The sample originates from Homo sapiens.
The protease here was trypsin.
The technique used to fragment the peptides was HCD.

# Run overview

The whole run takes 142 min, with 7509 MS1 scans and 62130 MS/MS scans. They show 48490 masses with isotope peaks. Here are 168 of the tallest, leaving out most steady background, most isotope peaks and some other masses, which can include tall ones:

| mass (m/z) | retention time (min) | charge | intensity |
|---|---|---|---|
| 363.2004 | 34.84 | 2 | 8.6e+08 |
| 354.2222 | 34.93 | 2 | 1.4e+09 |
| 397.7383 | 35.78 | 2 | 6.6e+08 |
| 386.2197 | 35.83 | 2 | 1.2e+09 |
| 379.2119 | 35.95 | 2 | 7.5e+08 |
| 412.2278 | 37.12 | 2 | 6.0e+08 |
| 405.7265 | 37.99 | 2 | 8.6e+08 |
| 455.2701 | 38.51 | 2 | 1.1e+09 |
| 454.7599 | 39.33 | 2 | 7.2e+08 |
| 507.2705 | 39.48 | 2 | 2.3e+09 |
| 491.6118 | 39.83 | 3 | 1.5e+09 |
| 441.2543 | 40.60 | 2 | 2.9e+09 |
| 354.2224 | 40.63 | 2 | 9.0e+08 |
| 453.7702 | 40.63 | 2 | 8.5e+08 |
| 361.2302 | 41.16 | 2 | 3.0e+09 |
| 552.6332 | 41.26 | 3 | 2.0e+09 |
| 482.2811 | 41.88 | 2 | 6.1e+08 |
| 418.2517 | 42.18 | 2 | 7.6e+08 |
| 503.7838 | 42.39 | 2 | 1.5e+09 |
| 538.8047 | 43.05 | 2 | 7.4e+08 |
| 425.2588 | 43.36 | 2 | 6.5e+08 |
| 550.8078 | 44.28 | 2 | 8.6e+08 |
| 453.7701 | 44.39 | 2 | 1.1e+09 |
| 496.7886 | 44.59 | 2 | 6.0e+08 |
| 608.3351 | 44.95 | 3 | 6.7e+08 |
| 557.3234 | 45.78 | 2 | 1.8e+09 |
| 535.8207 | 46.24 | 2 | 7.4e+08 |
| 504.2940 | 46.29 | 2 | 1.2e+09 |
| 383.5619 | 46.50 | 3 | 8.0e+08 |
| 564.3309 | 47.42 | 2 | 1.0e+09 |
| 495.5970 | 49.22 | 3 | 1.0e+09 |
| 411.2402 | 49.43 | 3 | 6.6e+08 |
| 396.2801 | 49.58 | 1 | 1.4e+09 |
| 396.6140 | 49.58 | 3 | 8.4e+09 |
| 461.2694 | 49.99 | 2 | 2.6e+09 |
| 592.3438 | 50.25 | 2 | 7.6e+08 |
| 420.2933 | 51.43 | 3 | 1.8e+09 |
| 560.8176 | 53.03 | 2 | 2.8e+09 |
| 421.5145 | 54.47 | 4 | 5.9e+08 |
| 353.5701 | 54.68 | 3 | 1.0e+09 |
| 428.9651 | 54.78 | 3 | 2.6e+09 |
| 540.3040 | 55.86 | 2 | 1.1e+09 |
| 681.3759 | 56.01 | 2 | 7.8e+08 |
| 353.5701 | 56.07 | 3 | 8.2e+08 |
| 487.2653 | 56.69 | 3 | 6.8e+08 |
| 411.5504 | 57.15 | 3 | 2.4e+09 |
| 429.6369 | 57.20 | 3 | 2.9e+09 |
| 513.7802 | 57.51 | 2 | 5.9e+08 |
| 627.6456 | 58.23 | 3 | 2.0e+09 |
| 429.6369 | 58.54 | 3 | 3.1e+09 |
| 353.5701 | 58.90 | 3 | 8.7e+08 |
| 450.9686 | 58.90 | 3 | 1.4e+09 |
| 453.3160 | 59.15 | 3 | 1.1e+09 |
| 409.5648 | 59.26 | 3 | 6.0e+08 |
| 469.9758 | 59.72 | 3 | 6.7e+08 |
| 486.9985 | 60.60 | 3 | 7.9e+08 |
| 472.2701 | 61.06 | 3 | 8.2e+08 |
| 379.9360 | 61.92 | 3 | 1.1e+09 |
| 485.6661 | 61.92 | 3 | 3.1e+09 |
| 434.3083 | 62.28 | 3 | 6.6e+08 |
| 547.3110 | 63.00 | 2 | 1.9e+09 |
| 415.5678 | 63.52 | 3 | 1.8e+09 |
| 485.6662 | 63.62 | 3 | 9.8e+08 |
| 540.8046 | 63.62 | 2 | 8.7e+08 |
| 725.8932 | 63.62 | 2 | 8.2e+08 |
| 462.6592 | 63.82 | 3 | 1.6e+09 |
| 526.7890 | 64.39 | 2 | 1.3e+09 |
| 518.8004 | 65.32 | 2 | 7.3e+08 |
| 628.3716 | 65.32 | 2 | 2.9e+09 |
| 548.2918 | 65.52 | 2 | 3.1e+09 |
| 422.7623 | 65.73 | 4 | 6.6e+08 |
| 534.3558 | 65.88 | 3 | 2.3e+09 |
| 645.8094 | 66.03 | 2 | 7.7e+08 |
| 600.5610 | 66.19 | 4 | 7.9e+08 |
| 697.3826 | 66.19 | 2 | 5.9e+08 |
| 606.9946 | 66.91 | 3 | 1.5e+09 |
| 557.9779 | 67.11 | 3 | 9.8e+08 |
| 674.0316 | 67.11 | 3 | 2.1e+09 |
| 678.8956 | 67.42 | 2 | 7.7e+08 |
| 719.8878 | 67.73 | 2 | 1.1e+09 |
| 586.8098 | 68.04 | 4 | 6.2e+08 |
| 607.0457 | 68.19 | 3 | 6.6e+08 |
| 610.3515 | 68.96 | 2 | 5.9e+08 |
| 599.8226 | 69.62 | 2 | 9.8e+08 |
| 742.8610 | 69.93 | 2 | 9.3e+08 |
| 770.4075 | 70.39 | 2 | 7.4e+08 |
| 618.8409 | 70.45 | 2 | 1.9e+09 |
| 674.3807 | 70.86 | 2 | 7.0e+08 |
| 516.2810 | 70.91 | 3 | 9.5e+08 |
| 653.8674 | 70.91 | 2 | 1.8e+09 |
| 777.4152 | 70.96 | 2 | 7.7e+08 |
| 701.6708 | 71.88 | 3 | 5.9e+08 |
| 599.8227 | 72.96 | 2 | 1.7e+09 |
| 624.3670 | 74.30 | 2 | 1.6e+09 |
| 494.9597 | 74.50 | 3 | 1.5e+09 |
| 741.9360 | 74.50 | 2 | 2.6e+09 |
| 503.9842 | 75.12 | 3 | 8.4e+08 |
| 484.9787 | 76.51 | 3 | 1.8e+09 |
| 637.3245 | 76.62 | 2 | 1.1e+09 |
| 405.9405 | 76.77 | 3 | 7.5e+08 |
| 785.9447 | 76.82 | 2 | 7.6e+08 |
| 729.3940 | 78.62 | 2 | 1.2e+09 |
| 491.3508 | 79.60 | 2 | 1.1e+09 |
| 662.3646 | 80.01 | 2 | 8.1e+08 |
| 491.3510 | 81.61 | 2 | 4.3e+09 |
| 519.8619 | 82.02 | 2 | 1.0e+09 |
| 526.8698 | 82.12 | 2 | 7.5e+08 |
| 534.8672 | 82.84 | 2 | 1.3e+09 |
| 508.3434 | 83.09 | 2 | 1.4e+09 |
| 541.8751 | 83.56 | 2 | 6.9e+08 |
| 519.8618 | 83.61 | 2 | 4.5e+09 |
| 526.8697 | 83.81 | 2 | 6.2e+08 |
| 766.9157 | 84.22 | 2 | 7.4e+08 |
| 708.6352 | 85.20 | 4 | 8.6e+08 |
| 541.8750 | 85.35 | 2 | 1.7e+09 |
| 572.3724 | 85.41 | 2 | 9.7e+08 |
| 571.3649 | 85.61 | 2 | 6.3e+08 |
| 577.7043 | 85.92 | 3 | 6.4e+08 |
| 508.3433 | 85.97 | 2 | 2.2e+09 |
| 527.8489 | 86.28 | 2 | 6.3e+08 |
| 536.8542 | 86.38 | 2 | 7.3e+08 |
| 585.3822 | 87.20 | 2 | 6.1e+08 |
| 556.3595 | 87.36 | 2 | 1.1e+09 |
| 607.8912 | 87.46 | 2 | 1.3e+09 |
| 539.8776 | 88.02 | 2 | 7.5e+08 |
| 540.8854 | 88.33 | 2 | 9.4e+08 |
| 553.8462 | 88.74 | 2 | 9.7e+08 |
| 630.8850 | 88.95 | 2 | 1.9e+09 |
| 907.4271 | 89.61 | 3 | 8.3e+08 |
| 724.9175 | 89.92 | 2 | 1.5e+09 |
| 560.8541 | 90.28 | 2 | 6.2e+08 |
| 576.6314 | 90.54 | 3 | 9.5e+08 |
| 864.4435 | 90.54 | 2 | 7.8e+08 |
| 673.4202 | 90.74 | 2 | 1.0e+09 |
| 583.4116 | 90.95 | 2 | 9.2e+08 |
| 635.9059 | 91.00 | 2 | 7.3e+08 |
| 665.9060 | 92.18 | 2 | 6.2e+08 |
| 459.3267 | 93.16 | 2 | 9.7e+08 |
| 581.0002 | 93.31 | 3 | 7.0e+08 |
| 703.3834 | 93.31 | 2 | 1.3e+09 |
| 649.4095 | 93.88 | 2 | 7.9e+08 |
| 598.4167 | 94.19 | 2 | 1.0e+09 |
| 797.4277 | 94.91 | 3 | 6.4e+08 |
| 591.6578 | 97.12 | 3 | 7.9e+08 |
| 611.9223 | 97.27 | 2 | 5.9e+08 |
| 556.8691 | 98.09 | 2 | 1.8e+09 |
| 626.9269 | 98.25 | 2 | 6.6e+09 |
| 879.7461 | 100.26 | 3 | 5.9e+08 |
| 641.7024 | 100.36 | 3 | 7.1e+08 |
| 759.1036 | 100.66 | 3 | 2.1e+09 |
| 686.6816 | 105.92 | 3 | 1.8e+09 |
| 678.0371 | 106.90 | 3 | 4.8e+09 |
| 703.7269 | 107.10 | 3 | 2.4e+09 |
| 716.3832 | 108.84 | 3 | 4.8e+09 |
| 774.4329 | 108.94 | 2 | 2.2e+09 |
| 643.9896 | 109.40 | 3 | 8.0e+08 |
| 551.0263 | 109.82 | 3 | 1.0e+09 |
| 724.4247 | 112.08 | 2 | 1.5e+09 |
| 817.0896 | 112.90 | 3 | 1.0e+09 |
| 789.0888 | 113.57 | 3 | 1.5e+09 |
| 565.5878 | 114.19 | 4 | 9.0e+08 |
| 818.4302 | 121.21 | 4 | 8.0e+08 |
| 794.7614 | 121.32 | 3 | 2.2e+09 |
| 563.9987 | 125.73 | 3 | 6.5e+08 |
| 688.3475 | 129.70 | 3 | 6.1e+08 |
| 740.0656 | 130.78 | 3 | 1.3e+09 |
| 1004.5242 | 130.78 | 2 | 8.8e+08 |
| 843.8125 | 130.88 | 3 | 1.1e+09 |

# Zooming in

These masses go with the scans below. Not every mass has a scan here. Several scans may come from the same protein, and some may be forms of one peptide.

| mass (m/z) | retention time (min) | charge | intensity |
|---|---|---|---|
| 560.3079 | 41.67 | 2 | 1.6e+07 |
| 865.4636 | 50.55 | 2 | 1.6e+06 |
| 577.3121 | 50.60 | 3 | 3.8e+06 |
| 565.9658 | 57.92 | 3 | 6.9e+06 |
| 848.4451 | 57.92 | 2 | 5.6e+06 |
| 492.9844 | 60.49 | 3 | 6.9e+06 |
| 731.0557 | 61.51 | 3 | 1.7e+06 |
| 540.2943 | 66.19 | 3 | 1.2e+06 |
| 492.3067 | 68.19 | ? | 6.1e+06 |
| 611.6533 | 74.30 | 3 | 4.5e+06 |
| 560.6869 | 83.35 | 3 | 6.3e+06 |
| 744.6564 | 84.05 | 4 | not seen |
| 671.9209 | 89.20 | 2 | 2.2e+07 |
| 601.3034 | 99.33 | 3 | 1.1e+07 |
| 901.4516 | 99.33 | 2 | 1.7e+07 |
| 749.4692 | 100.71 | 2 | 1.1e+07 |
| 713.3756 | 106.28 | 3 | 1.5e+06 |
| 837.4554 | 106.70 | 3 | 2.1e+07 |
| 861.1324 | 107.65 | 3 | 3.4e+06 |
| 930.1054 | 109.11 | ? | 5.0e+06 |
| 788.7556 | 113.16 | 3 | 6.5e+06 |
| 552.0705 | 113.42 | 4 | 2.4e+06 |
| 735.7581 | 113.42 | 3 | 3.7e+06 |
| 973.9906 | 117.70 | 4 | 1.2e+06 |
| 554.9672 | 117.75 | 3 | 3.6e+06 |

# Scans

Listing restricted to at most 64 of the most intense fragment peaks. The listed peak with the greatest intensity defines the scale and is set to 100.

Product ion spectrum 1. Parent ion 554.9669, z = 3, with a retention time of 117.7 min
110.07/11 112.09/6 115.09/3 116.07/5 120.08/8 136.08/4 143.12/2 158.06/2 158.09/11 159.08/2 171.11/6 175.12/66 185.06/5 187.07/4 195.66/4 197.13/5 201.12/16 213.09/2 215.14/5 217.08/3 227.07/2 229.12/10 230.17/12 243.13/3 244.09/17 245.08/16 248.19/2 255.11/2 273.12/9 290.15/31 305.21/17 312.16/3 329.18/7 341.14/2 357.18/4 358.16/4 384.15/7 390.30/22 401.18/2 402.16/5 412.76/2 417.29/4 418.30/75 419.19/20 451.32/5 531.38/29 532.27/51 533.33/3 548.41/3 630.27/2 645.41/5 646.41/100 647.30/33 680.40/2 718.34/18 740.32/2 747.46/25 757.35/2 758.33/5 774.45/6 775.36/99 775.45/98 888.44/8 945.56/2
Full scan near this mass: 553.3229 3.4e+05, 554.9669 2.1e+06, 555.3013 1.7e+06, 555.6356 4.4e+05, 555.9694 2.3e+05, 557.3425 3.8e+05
What each peak is: y1 +R at 175.12; y2 +D at 290.15; y3 +E at 419.19; y4 +I at 532.27; y5 +D at 647.30; y6 +A at 718.34; y7 +G at 775.36; y8 +I at 888.44; b1 +(+304.21)-I at 418.30; b2 +L at 531.38; b3 +D at 646.41; b4 +E at 775.45; b6 +IG at 945.56; y1-NH3 at 158.09; y2-NH3 at 273.12; y3-H2O at 401.18; y3-NH3 at 402.16; y5-NH3 at 630.27; y7-H2O at 757.35; y7-NH3 at 758.33; a1 at 390.30; a4 at 747.46; int IG-CO at 143.12; int AD-CO at 159.08; int IG at 171.11; int AD at 187.07; int LD-CO at 201.12; int EI-CO at 215.14; int DE-CO at 217.08; int DE-H2O at 227.07; int LD at 229.12; int EI at 243.13; int GAD at 244.09; int DE at 245.08; int IGAD at 357.18; int LDE at 358.16; imm R-NH3 at 112.09; tag ion at 305.21
ID: (+304.21)-ILDEIGADIEDR, probability 0.99

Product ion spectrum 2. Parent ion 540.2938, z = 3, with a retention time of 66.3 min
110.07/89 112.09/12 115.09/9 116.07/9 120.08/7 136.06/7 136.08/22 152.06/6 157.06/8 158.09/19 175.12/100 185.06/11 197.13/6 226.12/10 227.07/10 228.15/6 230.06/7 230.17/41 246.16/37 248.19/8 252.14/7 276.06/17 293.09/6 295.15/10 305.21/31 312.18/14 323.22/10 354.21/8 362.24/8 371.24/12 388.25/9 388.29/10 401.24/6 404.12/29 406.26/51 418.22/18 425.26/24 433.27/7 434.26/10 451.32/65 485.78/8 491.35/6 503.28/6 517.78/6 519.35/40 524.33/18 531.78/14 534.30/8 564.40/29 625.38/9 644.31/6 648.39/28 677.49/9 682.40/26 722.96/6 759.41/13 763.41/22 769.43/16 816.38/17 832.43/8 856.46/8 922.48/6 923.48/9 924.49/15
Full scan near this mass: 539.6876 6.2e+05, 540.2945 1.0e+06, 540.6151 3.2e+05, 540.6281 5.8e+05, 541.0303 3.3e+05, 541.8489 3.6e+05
What each peak is: y1 +R at 175.12; y2 +H at 312.18; y3 +L at 425.26; y4 +V at 524.33; y5 +T at 625.38; y6 +G at 682.40; y7 +S at 769.43; y8 +S at 856.46; b1 +(+304.21)-T at 406.26; b2 +L at 519.35; b3 +E at 648.39; b4 +D at 763.41; y1-NH3 at 158.09; y2-NH3 at 295.15; b5-H2O at 832.43; a2 at 491.35; imm H at 110.07; imm R-NH3 at 112.09; tag ion at 305.21
ID: (+304.21)-TLEDSSGTVLHR, probability 0.99

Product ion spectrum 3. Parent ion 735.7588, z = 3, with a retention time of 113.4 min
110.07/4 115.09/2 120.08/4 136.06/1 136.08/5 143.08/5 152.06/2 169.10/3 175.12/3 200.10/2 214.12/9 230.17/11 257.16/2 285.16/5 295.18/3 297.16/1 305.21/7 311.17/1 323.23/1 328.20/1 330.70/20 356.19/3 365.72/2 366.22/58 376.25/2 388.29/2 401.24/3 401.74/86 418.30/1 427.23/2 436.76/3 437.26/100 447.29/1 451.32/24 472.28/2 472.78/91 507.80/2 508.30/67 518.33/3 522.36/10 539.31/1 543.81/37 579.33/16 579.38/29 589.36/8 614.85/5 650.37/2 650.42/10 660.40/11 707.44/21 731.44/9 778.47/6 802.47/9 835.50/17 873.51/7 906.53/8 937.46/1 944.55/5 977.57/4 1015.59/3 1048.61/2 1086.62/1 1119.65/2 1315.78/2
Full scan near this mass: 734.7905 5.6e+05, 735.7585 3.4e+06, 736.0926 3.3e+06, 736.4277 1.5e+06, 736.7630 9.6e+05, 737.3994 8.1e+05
What each peak is: y1 +K(+304.21) at 451.32; y2 +A at 522.36; y3 +G at 579.38; y4 +A at 650.42; y5 +G at 707.44; y6 +A at 778.47; y7 +G at 835.50; y8 +A at 906.53; y9 +A at 977.57; y10 +A at 1048.61; y11 +A at 1119.65; b1 +(+304.21)-A at 376.25; b2 +A at 447.29; b3 +A at 518.33; b4 +A at 589.36; b5 +A at 660.40; b6 +A at 731.44; b7 +A at 802.47; b8 +A at 873.51; b9 +A at 944.55; b10 +A at 1015.59; b11 +A at 1086.62; int AAG at 200.10; int AAA at 214.12; int AAAA at 285.16; tag ion at 305.21
ID: (+304.21)-AAAAAAAAAAAAAAAGAGAGAK(+304.21), probability 0.99

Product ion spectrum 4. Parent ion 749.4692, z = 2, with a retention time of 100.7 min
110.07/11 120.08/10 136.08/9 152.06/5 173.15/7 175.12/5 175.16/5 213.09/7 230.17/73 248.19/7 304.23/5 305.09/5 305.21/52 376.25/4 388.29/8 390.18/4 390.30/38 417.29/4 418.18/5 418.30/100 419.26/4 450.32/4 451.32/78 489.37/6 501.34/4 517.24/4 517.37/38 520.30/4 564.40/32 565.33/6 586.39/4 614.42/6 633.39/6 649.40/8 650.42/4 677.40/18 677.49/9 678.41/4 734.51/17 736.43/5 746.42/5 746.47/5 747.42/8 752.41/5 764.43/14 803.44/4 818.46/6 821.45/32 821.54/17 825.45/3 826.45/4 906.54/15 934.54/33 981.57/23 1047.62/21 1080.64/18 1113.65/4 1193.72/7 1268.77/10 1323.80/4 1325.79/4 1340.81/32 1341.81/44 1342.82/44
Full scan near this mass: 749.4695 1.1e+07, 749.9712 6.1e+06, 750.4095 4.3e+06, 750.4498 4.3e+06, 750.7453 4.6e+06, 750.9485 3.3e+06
What each peak is: y1 +K(+304.21) at 451.32; y2 +L at 564.40; y3 +L at 677.49; y4 +G at 734.51; y5 +S at 821.54; y6 +C(+57.02) at 981.57; y7 +V at 1080.64; b1 +(+304.21)-L at 418.30; b2 +V at 517.37; b3 +C(+57.02) at 677.40; b4 +S at 764.43; b5 +G at 821.45; b6 +L at 934.54; b7 +L at 1047.62; b4-H2O at 746.42; b5-H2O at 803.44; a1 at 390.30; a2 at 489.37; a3 at 649.40; a4 at 736.43; a6 at 906.54; int C(+57.02)SG at 305.09; int C(+57.02)SGL at 418.18; tag ion at 305.21
ID: (+304.21)-LVC(+57.02)SGLLK(+304.21), probability 0.99

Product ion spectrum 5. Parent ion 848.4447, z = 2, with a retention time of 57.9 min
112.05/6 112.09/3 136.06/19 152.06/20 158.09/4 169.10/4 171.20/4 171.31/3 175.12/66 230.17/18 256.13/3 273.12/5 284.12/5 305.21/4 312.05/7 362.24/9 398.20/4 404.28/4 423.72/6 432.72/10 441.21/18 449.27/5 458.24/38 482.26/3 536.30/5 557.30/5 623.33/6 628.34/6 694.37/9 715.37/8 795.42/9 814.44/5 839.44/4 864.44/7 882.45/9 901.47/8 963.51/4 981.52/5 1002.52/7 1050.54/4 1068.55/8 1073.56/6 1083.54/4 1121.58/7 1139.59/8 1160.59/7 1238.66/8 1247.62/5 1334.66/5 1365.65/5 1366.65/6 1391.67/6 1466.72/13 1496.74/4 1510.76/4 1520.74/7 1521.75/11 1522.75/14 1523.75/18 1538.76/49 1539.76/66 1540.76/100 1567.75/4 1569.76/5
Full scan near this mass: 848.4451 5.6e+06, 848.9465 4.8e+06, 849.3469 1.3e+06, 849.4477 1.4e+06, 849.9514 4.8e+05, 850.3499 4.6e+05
What each peak is: y1 +R at 175.12; y4 +PAD at 458.24; y5 +V at 557.30; y6 +A at 628.34; y7 +S at 715.37; y8 +V at 814.44; y9 +S at 901.47; y10 +T at 1002.52; y11 +A at 1073.56; y12 +S at 1160.59; y13 +S at 1247.62; y14 +S at 1334.66; b1 +(+304.21)-G at 362.24; b2 +S at 449.27; b3 +S at 536.30; b4 +S at 623.33; b5 +A at 694.37; b6 +T at 795.42; b7 +S at 882.45; b8 +V at 981.52; b9 +S at 1068.55; b10 +A at 1139.59; b11 +V at 1238.66; y1-NH3 at 158.09; y2-NH3 at 273.12; y4-NH3 at 441.21; b7-H2O at 864.44; b8-H2O at 963.51; b9-H2O at 1050.54; b10-H2O at 1121.58; prec-H2O^2 at 839.44; int PA at 169.10; int PAD at 284.12; imm R-NH3 at 112.09; tag ion at 305.21
ID: (+304.21)-GSSSATSVSAVPADR, probability 0.99

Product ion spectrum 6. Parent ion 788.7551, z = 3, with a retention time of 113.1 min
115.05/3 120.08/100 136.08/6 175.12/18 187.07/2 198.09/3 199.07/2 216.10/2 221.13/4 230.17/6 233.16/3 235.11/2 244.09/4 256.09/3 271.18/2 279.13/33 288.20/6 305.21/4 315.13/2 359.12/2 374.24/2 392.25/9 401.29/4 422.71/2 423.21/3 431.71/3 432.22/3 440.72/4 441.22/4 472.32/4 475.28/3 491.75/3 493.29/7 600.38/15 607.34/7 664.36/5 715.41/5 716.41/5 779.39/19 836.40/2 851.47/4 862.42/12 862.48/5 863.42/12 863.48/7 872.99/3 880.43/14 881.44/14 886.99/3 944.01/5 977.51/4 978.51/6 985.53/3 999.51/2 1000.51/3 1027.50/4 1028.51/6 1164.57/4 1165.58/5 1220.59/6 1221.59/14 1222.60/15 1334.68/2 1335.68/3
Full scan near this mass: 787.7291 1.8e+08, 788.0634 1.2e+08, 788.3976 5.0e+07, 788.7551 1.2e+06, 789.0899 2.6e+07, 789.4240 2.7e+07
What each peak is: nothing assigned
ID: no peptide assigned
Several fragments fit a peptide of similar m/z: (+304.21)-STNGDTFLGGEDFDQALLR (3+, m/z 787.39): y1 at 175.12; y2 at 288.20; y3 at 401.29; y4 at 472.32; b2 at 493.29; y5 at 600.38; b3 at 607.34; b4 at 664.36; y6 at 715.41; b5 at 779.39; y7 at 862.48; b6 at 880.43; y8 at 977.51; b7 at 1027.50; y11 at 1220.59

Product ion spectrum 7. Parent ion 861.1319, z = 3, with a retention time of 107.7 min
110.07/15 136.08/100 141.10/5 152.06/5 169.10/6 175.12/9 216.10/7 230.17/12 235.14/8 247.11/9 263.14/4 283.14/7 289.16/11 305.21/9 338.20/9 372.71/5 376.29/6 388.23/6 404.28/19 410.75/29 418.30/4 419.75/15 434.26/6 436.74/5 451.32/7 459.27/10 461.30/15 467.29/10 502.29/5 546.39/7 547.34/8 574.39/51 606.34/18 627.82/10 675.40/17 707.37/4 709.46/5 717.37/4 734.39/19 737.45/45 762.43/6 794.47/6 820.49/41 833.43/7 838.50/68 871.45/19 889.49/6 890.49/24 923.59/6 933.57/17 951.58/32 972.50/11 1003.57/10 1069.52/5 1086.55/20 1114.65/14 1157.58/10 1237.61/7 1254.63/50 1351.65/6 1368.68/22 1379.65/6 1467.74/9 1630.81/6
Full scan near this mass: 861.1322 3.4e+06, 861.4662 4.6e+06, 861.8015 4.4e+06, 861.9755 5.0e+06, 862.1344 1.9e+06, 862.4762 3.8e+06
What each peak is: y1 +R at 175.12; y3 +GG at 289.16; y4 +V at 388.23; y5 +A at 459.27; y6 +F at 606.34; y7 +Q at 734.39; y8 +H at 871.45; y9 +T at 972.50; y10 +N at 1086.55; y11 +A at 1157.58; y12 +P at 1254.63; y12^2 at 627.82; y13 +N at 1368.68; y14 +V at 1467.74; y15 +Y at 1630.81; b1 +(+304.21)-V at 404.28; b2 +G at 461.30; b3 +L at 574.39; b4 +Y at 737.45; b5 +T at 838.50; b6 +I at 951.58; b7 +Y at 1114.65; y7-NH3 at 717.37; y10-NH3 at 1069.52; y12-NH3 at 1237.61; y13-NH3 at 1351.65; b5-H2O at 820.49; b6-H2O at 933.57; a1 at 376.29; a3 at 546.39; a4 at 709.46; a6 at 923.59; int PA-CO at 141.10; int PA at 169.10; int NT at 216.10; int YV-CO at 235.14; int YV at 263.14; int NPA at 283.14; imm H at 110.07; imm Y at 136.08; tag ion at 305.21
ID: (+304.21)-VGLYTIYVNPANTHQFAVGGR, probability 0.99

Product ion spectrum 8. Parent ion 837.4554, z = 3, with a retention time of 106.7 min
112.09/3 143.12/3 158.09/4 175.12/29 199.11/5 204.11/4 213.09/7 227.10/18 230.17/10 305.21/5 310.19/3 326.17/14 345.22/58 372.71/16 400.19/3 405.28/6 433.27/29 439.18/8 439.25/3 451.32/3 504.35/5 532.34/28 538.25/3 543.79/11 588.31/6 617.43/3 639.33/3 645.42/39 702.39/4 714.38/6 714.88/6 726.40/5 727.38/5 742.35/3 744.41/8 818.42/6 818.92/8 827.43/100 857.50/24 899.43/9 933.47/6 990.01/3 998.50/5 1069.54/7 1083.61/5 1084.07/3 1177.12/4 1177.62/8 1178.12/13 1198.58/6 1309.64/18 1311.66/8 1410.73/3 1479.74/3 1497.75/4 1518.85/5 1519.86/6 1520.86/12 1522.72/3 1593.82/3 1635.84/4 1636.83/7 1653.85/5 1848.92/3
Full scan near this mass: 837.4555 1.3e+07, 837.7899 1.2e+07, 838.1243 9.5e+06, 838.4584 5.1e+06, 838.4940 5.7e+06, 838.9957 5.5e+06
What each peak is: y1 +R at 175.12; y3 +GL at 345.22; y5 +QD at 588.31; y6 +R at 744.41; y6^2 at 372.71; y10^2 at 543.79; y13^2 +VLE at 714.38; y15 +PE at 1653.85; y15^2 at 827.43; y17^2 +PD at 933.47; y18^2 +L at 990.01; b1 +(+304.21)-Q at 433.27; b2 +V at 532.34; b3 +L at 645.42; b5 +PD at 857.50; b7 +PE at 1083.61; y1-NH3 at 158.09; y6-H2O at 726.40; y6-NH3 at 727.38; y8-NH3 at 899.43; y9-NH3 at 998.50; y10-NH3 at 1069.54; y11-NH3 at 1198.58; y12-NH3 at 1311.66; y13-NH3 at 1410.73; y15-H2O at 1635.84; y15-NH3 at 1636.83; y15-H2O^2 at 818.42; y15-NH3^2 at 818.92; y17-NH3 at 1848.92; a1 at 405.28; a2 at 504.35; a3 at 617.43; int PE-CO at 199.11; int PD at 213.09; int PE at 227.10; int LPD at 326.17; int DRQ at 400.19; int PDPE at 439.18; int PEVL at 439.25; int PDPEV at 538.25; int PEVLEA at 639.33; imm R-NH3 at 112.09; tag ion at 305.21; y13^2 M+1 at 714.88
ID: (+304.21)-QVLPDPEVLEAVGDRQDGLR, probability 0.99

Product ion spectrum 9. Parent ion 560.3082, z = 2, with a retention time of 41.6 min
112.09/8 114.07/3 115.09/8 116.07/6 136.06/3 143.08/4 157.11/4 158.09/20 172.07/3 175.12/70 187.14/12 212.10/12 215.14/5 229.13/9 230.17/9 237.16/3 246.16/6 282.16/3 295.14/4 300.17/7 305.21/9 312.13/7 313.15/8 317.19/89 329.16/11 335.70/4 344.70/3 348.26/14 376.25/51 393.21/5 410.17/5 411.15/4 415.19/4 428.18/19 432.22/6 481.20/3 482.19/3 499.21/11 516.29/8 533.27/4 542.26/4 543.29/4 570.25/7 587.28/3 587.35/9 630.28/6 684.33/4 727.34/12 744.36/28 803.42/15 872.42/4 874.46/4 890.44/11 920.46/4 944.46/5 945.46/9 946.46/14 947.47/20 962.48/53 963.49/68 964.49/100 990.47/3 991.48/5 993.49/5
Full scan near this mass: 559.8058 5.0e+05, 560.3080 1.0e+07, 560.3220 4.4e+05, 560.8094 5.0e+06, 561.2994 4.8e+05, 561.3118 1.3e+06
What each peak is: y1 +R at 175.12; y2 +A at 246.16; y3 +A at 317.19; y4 +D at 432.22; y5 +T at 533.27; y7 +PN at 744.36; b1 +(+304.21)-A at 376.25; b3 +PN at 587.35; b5 +TD at 803.42; b6 +A at 874.46; y1-H2O at 157.11; y1-NH3 at 158.09; y2-NH3 at 229.13; y3-NH3 at 300.17; y4-NH3 at 415.19; y6-NH3 at 630.28; y7-NH3 at 727.34; a1 at 348.26; int AA-CO at 115.09; int AA at 143.08; int PN at 212.10; int PNT-H2O at 295.14; int PNT at 313.15; int PNTD at 428.18; int PNTDA at 499.21; int PNTDAA at 570.25; imm R-NH3 at 112.09; tag ion at 305.21
ID: (+304.21)-APNTDAAR, probability 0.99

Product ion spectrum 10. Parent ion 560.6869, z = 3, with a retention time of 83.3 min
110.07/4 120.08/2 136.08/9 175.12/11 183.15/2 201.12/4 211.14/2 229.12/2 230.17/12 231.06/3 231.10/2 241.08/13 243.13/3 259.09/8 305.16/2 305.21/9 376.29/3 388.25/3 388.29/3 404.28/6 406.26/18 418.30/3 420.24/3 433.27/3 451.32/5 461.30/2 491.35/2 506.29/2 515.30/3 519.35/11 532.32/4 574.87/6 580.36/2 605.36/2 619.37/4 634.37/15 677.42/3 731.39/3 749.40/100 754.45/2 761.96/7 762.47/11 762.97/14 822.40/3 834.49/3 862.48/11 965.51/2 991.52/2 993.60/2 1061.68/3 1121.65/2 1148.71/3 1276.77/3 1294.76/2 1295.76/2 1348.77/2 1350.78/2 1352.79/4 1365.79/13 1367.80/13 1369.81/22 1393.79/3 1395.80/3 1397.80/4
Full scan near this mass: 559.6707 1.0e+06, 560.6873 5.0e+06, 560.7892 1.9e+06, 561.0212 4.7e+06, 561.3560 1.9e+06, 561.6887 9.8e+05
What each peak is: y1 +R at 175.12; y4 +PLF at 532.32; y6 +PK(+304.21) at 1061.68; y8 +QS at 1276.77; b1 +(+304.21)-V at 404.28; b3 +QS at 619.37; b5^2 +PK(+304.21) at 574.87; y2-NH3 at 305.16; y4-NH3 at 515.30; a1 at 376.29; imm F at 120.08; tag ion at 305.21
ID: (+304.21)-VQSPK(+304.21)PLFR, probability 0.90

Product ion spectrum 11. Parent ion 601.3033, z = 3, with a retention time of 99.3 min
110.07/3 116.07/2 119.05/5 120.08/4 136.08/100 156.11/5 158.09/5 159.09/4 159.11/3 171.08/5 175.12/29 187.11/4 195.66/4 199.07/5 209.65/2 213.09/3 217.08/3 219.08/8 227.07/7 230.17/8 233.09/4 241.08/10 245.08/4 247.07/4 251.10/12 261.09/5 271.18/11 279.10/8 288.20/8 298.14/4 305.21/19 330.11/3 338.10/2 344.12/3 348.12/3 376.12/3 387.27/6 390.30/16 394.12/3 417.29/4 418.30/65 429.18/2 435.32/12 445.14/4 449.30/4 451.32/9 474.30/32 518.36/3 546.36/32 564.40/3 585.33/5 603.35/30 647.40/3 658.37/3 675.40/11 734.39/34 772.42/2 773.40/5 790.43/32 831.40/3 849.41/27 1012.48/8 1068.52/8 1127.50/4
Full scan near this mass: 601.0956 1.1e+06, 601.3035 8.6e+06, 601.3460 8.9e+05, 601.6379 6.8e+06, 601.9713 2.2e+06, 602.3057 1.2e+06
What each peak is: y1 +R at 175.12; y2 +L at 288.20; y3 +V at 387.27; y4 +S at 474.30; y5 +E at 603.35; y6 +M at 734.39; y7 +D at 849.41; y8 +Y at 1012.48; y9 +D at 1127.50; b1 +(+304.21)-L at 418.30; b2 +Q at 546.36; b3 +E at 675.40; b4 +D at 790.43; b6 +YD at 1068.52; y1-NH3 at 158.09; y2-NH3 at 271.18; y5-H2O at 585.33; y7-H2O at 831.40; b3-NH3 at 658.37; b4-H2O at 772.42; b4-NH3 at 773.40; a1 at 390.30; a2 at 518.36; a3 at 647.40; int SV-CO at 159.11; int SV at 187.11; int ES-H2O at 199.07; int ES at 217.08; int DM-CO at 219.08; int ED-H2O at 227.07; int ME-CO at 233.09; int ED at 245.08; int DM at 247.07; int DY-CO at 251.10; int ME at 261.09; int DY at 279.10; int MES-H2O at 330.11; int MES at 348.12; int DME at 376.12; int DYD at 394.12; imm Y at 136.08; tag ion at 305.21
ID: (+304.21)-LQEDYDMESVLR, probability 0.99

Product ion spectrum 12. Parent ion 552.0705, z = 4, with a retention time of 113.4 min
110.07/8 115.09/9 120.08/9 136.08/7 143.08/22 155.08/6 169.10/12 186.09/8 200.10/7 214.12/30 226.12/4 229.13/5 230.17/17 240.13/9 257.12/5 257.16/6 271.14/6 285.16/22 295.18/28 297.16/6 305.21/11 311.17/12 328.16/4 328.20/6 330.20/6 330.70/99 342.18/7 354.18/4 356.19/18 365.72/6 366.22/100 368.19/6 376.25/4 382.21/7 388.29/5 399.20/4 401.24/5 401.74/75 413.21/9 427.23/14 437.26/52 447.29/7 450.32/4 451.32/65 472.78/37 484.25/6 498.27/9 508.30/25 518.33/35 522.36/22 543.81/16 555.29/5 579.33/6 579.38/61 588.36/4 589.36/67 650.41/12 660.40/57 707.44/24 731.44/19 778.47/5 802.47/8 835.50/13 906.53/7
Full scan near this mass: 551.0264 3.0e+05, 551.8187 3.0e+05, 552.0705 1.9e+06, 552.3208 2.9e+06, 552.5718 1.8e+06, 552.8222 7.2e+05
The same neutral mass as scan 3, at another charge and at about the same time. Shared peaks include that scan's y1, y2, y3, y4, y5, y6, y7 and y8.
What each peak is: y1 +K(+304.21) at 451.32; y2 +A at 522.36; y3 +G at 579.38; y4 +A at 650.41; y5 +G at 707.44; y6 +A at 778.47; y7 +G at 835.50; y8 +A at 906.53; b1 +(+304.21)-A at 376.25; b2 +A at 447.29; b3 +A at 518.33; b4 +A at 589.36; b5 +A at 660.40; b6 +A at 731.44; b7 +A at 802.47; int GAG at 186.09; int AAG at 200.10; int AAA at 214.12; int AGAG at 257.12; int AAAG at 271.14; int AAAA at 285.16; tag ion at 305.21
ID: (+304.21)-AAAAAAAAAAAAAAAGAGAGAK(+304.21), probability 0.99

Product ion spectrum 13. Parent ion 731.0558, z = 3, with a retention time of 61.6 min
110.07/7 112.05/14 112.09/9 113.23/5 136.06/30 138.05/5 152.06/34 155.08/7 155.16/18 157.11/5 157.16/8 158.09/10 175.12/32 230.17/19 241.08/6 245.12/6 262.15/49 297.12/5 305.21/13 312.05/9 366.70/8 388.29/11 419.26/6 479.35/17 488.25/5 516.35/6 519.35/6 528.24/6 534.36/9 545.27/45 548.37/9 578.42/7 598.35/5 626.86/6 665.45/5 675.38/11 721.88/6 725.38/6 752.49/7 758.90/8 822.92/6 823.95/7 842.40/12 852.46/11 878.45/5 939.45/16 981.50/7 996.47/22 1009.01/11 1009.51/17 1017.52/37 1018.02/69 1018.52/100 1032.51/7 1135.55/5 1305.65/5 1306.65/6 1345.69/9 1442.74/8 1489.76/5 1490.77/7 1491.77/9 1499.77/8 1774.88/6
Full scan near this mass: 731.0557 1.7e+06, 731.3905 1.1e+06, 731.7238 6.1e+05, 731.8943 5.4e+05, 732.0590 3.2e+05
What each peak is: y1 +R at 175.12; y2 +S at 262.15; y4 +PE at 488.25; y5 +G at 545.27; y8 +PAE at 842.40; y9 +P at 939.45; y10 +G at 996.47; y15^2 at 758.90; y16^2 +Q at 822.92; b1 +(+304.21)-N at 419.26; b3 +QQ at 675.38; b8^2 at 598.35; b9^2 +G at 626.86; b13^2 at 823.95; b14^2 +G at 852.46; y1-H2O at 157.11; y1-NH3 at 158.09; y2-NH3 at 245.12; y5-NH3 at 528.24; y11-NH3 at 1135.55; y13-NH3 at 1345.69; y14-NH3 at 1442.74; y14-NH3^2 at 721.88; y15-NH3 at 1499.77; y17-NH3^2 at 878.45; prec-NH3^3 at 725.38; imm R-NH3 at 112.09; tag ion at 305.21
ID: (+304.21)-NQQGPPLRGPPAEGPESR, probability 0.99

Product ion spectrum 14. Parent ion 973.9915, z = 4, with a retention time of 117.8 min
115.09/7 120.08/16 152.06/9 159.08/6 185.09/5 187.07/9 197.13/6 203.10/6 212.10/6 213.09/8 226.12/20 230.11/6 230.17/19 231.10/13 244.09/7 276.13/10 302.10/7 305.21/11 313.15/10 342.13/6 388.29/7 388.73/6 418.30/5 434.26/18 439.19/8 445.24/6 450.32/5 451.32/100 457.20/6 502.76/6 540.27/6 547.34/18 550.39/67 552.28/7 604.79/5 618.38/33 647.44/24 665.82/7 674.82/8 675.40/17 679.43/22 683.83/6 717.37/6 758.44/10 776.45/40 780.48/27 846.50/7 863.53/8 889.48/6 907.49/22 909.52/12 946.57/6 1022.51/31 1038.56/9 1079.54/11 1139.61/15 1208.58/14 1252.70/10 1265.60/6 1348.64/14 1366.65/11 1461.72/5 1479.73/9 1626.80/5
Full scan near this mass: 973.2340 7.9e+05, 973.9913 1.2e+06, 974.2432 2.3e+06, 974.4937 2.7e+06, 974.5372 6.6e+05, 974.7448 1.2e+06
What each peak is: y1 +K(+304.21) at 451.32; y2 +V at 550.39; y3 +E at 679.43; y4 +T at 780.48; y5 +E at 909.52; y6 +E at 1038.56; y7 +T at 1139.61; y8 +L at 1252.70; b1 +(+304.21)-E at 434.26; b2 +L at 547.34; b3 +A at 618.38; b4 +G at 675.40; b5 +T at 776.45; b6 +M at 907.49; b7 +D at 1022.51; b8 +G at 1079.54; b9 +E at 1208.58; b10 +G at 1265.60; b11 +T at 1366.65; b12 +L at 1479.73; b13 +F at 1626.80; b5-H2O at 758.44; b6-H2O at 889.48; b11-H2O at 1348.64; b12-H2O at 1461.72; int GT at 159.08; int SP at 185.09; int GE at 187.07; int TE-CO at 203.10; int QT-H2O at 212.10; int TE-H2O at 213.09; int PQ at 226.12; int QT at 230.11; int TE at 231.10; int GEG at 244.09; int FQ at 276.13; int DGE at 302.10; int SPQ at 313.15; int PQSGS at 457.20; imm F at 120.08; tag ion at 305.21
ID: (+304.21)-ELAGTMDGEGTLFQTESPQSGSILTEETEVK(+304.21), probability 0.99

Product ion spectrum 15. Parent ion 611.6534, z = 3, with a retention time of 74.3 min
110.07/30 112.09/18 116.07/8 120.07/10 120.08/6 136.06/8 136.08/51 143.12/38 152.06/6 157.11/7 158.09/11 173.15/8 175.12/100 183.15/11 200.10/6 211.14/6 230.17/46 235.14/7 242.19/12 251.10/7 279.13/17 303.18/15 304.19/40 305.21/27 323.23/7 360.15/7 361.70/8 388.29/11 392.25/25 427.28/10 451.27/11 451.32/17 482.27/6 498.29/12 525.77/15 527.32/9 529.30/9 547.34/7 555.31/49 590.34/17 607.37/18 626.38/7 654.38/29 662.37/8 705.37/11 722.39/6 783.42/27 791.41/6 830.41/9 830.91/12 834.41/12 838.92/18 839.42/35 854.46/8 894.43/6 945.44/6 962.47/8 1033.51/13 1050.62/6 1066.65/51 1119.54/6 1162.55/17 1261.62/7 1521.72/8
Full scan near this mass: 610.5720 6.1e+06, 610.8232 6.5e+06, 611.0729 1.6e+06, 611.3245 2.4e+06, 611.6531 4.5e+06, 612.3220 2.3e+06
What each peak is: y1 +R at 175.12; y4 +YLR at 607.37; y4^2 at 304.19; y5 +D at 722.39; y5^2 at 361.70; y8^2 +AQE at 525.77; b1 +(+304.21)-S at 392.25; b2 +Y at 555.31; b3 +V at 654.38; b4 +E at 783.42; b5 +A at 854.46; y1-H2O at 157.11; y1-NH3 at 158.09; y3-NH3 at 427.28; y4-NH3 at 590.34; y5-NH3 at 705.37; y6-NH3 at 834.41; y7-NH3 at 962.47; y8-NH3 at 1033.51; y9-NH3 at 1162.55; y10-NH3 at 1261.62; a2 at 527.32; a3 at 626.38; int AQ at 200.10; imm R-NH3 at 112.09; imm Y at 136.08; tag ion at 305.21
ID: (+304.21)-SYVEAQEDYLRR, probability 0.99

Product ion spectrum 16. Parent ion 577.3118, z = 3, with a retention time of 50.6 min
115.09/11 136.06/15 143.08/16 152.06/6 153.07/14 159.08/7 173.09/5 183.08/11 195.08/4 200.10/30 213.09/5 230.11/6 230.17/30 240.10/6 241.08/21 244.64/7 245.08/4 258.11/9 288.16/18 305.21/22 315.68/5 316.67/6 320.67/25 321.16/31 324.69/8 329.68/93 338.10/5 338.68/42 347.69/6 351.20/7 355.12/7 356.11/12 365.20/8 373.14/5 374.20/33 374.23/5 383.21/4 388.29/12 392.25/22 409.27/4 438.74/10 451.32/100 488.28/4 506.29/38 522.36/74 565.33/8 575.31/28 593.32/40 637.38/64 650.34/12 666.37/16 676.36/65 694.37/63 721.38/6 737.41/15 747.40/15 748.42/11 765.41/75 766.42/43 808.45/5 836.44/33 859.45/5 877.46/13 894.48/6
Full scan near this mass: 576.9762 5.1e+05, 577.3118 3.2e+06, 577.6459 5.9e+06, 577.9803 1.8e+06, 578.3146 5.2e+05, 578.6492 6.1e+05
What each peak is: y1 +K(+304.21) at 451.32; y2 +A at 522.36; y3 +D at 637.38; y4 +E at 766.42; y5 +Q at 894.48; b1 +(+304.21)-S at 392.25; b2 +N at 506.29; b3 +S at 593.32; b4 +T at 694.37; b5 +A at 765.41; b6 +A at 836.44; y4-H2O at 748.42; y5-NH3 at 877.46; y5-H2O^2 at 438.74; b2-H2O at 488.28; b3-H2O at 575.31; b4-H2O at 676.36; b5-H2O at 747.40; a3 at 565.33; a4 at 666.37; a5 at 737.41; a6 at 808.45; int AA-CO at 115.09; int AA at 143.08; int TA at 173.09; int AQ at 200.10; int QE-CO at 230.11; int QE-H2O at 240.10; int ED at 245.08; int QE at 258.11; int QED-H2O at 355.12; int QED at 373.14; tag ion at 305.21
ID: (+304.21)-SNSTAAQEDAK(+304.21), probability 0.99

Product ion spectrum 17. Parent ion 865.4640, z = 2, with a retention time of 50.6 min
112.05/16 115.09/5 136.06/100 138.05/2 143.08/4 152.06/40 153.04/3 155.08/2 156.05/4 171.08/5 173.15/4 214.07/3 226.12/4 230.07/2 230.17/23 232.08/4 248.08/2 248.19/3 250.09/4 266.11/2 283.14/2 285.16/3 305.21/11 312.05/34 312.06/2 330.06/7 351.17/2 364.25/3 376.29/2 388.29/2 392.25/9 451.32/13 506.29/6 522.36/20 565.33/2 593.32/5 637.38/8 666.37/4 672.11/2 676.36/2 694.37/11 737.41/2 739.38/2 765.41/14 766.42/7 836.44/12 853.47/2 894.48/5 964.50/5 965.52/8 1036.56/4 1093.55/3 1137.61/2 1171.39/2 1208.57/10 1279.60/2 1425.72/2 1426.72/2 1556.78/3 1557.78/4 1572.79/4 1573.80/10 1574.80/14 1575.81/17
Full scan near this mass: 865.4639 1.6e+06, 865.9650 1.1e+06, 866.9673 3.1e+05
Same neutral mass as scan 16, at another charge and at about the same time. Recurring here: that scan's b4, b5, b6, y1, y2, y3, y4 and y5.
What each peak is: y1 +K(+304.21) at 451.32; y2 +A at 522.36; y3 +D at 637.38; y4 +E at 766.42; y5 +Q at 894.48; y6 +A at 965.52; y7 +A at 1036.56; y8 +T at 1137.61; b1 +(+304.21)-S at 392.25; b2 +N at 506.29; b3 +S at 593.32; b4 +T at 694.37; b5 +A at 765.41; b6 +A at 836.44; b7 +Q at 964.50; b8 +E at 1093.55; b9 +D at 1208.57; b10 +A at 1279.60; b4-H2O at 676.36; a1 at 364.25; a3 at 565.33; a4 at 666.37; a5 at 737.41; tag ion at 305.21
ID: (+304.21)-SNSTAAQEDAK(+304.21), probability 0.99

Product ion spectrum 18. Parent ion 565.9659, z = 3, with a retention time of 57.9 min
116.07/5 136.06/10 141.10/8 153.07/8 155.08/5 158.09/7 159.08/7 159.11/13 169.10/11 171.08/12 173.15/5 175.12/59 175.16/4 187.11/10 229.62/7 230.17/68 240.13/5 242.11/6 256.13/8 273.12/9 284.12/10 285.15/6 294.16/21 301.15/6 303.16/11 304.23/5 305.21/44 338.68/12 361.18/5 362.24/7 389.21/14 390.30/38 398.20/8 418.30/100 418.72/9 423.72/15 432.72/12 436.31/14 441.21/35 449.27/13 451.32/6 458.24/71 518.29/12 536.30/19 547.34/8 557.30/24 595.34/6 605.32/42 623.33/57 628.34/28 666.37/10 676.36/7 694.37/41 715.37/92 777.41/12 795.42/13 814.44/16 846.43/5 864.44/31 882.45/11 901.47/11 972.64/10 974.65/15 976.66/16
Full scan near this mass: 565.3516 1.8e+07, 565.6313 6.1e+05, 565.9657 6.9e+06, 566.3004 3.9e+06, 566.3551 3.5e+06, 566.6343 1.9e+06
The same neutral mass as scan 5, in a different charge state and at about the same time. The peaks in common include scan 5's b7, y1, y4, y5, y6, y7, y8 and y9.
What each peak is: y1 +R at 175.12; y3 +AD at 361.18; y4 +P at 458.24; y4^2 at 229.62; y5 +V at 557.30; y6 +A at 628.34; y7 +S at 715.37; y8 +V at 814.44; y9 +S at 901.47; b1 +(+304.21)-G at 362.24; b2 +S at 449.27; b3 +S at 536.30; b4 +S at 623.33; b5 +A at 694.37; b6 +T at 795.42; b7 +S at 882.45; y1-NH3 at 158.09; y2-NH3 at 273.12; y4-NH3 at 441.21; b3-H2O at 518.29; b4-H2O at 605.32; b5-H2O at 676.36; b6-H2O at 777.41; b7-H2O at 864.44; a4 at 595.34; a5 at 666.37; int PA-CO at 141.10; int SA at 159.08; int SV-CO at 159.11; int PA at 169.10; int SV at 187.11; int PAD at 284.12; tag ion at 305.21
ID: (+304.21)-GSSSATSVSAVPADR, probability 0.99

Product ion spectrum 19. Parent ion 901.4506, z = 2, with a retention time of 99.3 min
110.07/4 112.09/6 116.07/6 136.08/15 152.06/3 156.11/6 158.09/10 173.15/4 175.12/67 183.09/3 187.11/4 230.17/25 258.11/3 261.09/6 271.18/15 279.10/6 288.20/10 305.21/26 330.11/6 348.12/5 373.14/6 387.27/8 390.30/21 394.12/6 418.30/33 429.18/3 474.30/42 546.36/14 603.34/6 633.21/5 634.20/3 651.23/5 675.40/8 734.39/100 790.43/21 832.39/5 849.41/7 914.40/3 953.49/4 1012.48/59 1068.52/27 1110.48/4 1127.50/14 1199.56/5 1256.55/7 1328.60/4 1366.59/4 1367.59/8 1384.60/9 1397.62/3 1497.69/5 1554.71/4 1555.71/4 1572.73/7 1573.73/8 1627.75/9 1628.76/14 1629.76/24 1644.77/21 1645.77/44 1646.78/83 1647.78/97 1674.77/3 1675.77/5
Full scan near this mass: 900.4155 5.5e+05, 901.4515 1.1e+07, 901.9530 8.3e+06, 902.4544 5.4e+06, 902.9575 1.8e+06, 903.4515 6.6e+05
Same neutral mass as scan 11, in a different charge state and at about the same time. Shared peaks include that scan's y2, y3, y4, y5, y6, y7, y8 and y9.
What each peak is: y1 +R at 175.12; y2 +L at 288.20; y3 +V at 387.27; y4 +S at 474.30; y5 +E at 603.34; y6 +M at 734.39; y7 +D at 849.41; y8 +Y at 1012.48; y9 +D at 1127.50; y10 +E at 1256.55; y11 +Q at 1384.60; b1 +(+304.21)-L at 418.30; b2 +Q at 546.36; b3 +E at 675.40; b4 +D at 790.43; b5 +Y at 953.49; b6 +D at 1068.52; b7 +M at 1199.56; b8 +E at 1328.60; y1-NH3 at 158.09; y2-NH3 at 271.18; y7-NH3 at 832.39; y9-NH3 at 1110.48; y11-H2O at 1366.59; y11-NH3 at 1367.59; b9-H2O at 1397.62; a1 at 390.30; int SV at 187.11; int QE at 258.11; int ME at 261.09; int DY at 279.10; int MES-H2O at 330.11; int MES at 348.12; int QED at 373.14; int DYD at 394.12; imm R-NH3 at 112.09; imm Y at 136.08; tag ion at 305.21
ID: (+304.21)-LQEDYDMESVLR, probability 0.99

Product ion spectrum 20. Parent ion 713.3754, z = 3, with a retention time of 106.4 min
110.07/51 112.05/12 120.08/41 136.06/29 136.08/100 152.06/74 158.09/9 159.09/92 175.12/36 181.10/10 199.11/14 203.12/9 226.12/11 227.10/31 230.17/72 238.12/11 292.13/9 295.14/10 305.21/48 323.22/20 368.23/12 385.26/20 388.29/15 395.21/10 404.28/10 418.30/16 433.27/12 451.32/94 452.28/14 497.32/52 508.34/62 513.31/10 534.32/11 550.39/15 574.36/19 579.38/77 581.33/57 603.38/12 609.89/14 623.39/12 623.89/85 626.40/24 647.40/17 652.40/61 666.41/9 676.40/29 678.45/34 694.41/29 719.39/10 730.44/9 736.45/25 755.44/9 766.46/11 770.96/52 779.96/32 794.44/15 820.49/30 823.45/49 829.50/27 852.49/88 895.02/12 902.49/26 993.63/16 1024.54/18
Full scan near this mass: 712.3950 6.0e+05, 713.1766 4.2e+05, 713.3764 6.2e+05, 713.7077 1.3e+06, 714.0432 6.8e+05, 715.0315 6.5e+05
What each peak is: y1 +R at 175.12; y3 +PI at 385.26; y4 +Q at 513.31; y5 +L at 626.40; y6 +E at 755.44; y7 +P at 852.49; y9 +GD at 1024.54; b1 +(+304.21)-F at 452.28; b2 +E at 581.33; b3 +I at 694.41; b4 +E at 823.45; y1-NH3 at 158.09; y3-NH3 at 368.23; b3-H2O at 676.40; a3 at 666.41; imm F at 120.08; imm Y at 136.08; tag ion at 305.21
ID: (+304.21)-FEIEYQGDPELQPIR, probability 0.99

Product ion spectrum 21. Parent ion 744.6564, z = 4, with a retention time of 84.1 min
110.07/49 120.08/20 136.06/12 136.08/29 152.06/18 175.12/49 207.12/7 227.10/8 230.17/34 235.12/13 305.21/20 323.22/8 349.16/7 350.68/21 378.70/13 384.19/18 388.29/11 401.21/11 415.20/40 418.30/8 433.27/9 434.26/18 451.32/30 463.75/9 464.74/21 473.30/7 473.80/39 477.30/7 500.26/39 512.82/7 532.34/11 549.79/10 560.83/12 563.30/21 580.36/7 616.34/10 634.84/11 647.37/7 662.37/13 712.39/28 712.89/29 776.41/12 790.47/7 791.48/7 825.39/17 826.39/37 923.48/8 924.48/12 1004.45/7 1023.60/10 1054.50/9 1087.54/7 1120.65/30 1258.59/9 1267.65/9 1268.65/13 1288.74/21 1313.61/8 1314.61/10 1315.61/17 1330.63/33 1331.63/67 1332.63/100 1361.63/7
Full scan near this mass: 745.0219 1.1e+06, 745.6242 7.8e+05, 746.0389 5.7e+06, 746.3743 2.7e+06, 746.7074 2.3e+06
What each peak is: y1 +R at 175.12; y9 at 1023.60; y10 +P at 1120.65; y10^2 at 560.83; y12 +PA at 1288.74; b1 +(+304.21)-E at 434.26; b2 +E at 563.30; b3^2 +H at 350.68; b4^2 +E at 415.20; b5^2 +V at 464.74; b6^2 +A at 500.26; b7^2 +V at 549.79; b9^2 +LG at 634.84; int PHN at 349.16; imm H at 110.07; tag ion at 305.21
ID: (+304.21)-EEHEVAVLGAPHNPAPPTSTVIHIR, probability 0.99
Probable second peptide in the scan: (+304.21)-EIDNFYPER (2+, m/z 743.88): b3 at 662.37; b4 at 776.41; y6 at 825.39; b5 at 923.48

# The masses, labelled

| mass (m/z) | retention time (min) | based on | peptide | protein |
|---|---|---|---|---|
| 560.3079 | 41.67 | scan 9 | (+304.21)-APNTDAAR | ZNF185 |
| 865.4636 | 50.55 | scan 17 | (+304.21)-SNSTAAQEDAK(+304.21) | ZNF185 |
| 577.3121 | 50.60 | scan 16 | (+304.21)-SNSTAAQEDAK(+304.21) | ZNF185 |
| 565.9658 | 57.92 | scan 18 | (+304.21)-GSSSATSVSAVPADR | ZNF185 |
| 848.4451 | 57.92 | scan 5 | (+304.21)-GSSSATSVSAVPADR | ZNF185 |
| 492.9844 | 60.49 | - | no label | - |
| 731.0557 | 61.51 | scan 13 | (+304.21)-NQQGPPLRGPPAEGPESR | AMOTL2 |
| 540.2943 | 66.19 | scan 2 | (+304.21)-TLEDSSGTVLHR | AMOTL2 |
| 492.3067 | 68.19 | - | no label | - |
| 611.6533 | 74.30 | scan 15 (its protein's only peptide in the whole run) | (+304.21)-SYVEAQEDYLRR | NCOR2 (rests on one peptide) |
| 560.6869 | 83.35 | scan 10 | (+304.21)-VQSPK(+304.21)PLFR | PCYOX1L |
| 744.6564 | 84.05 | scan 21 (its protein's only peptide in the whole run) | (+304.21)-EEHEVAVLGAPHNPAPPTSTVIHIR | IFITM3 (rests on one peptide) |
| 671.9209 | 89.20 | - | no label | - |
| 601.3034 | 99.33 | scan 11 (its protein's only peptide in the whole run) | (+304.21)-LQEDYDMESVLR | SERPINB9 (rests on one peptide) |
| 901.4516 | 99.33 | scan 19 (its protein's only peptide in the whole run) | (+304.21)-LQEDYDMESVLR | SERPINB9 (rests on one peptide) |
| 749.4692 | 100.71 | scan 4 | (+304.21)-LVC(+57.02)SGLLK(+304.21) | PCYOX1L |
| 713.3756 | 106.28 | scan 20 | (+304.21)-FEIEYQGDPELQPIR | SMPD4 |
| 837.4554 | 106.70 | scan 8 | (+304.21)-QVLPDPEVLEAVGDRQDGLR | PBXIP1 |
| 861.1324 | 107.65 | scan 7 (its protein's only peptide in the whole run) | (+304.21)-VGLYTIYVNPANTHQFAVGGR | DCAF8 (rests on one peptide) |
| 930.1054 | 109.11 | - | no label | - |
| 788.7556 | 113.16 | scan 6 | no label | - |
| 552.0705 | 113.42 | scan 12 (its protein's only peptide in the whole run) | (+304.21)-AAAAAAAAAAAAAAAGAGAGAK(+304.21) | SLC12A2 (rests on one peptide) |
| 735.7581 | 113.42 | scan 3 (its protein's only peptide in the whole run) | (+304.21)-AAAAAAAAAAAAAAAGAGAGAK(+304.21) | SLC12A2 (rests on one peptide) |
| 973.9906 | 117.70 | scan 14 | (+304.21)-ELAGTMDGEGTLFQTESPQSGSILTEETEVK(+304.21) | PBXIP1 |
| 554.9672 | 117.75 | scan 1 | (+304.21)-ILDEIGADIEDR | PYCR1 |

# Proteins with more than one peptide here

- Scans 2 and 13: 2 peptides of Angiomotin-like protein 2 (AMOTL2, Q9Y2J4). These scans cover residues 3-14 and 190-207 of its 779 residues.
- Scans 4 and 10: 2 peptides of Prenylcysteine oxidase 1-like (PCYOX1L, Q8NBM8). These scans cover residues 248-255 and 396-404 of its 494 residues.
- Scans 5, 9, 16, 17 and 18: 3 peptides of Zinc finger protein 185 (ZNF185, O15231). These scans cover residues 333-340, 372-386 and 388-398 of its 689 residues.
- Scans 8 and 14: 2 peptides of Pre-B-cell leukemia transcription factor-interacting protein 1 (PBXIP1, Q96AQ6). These scans cover residues 51-81 and 231-250 of its 731 residues.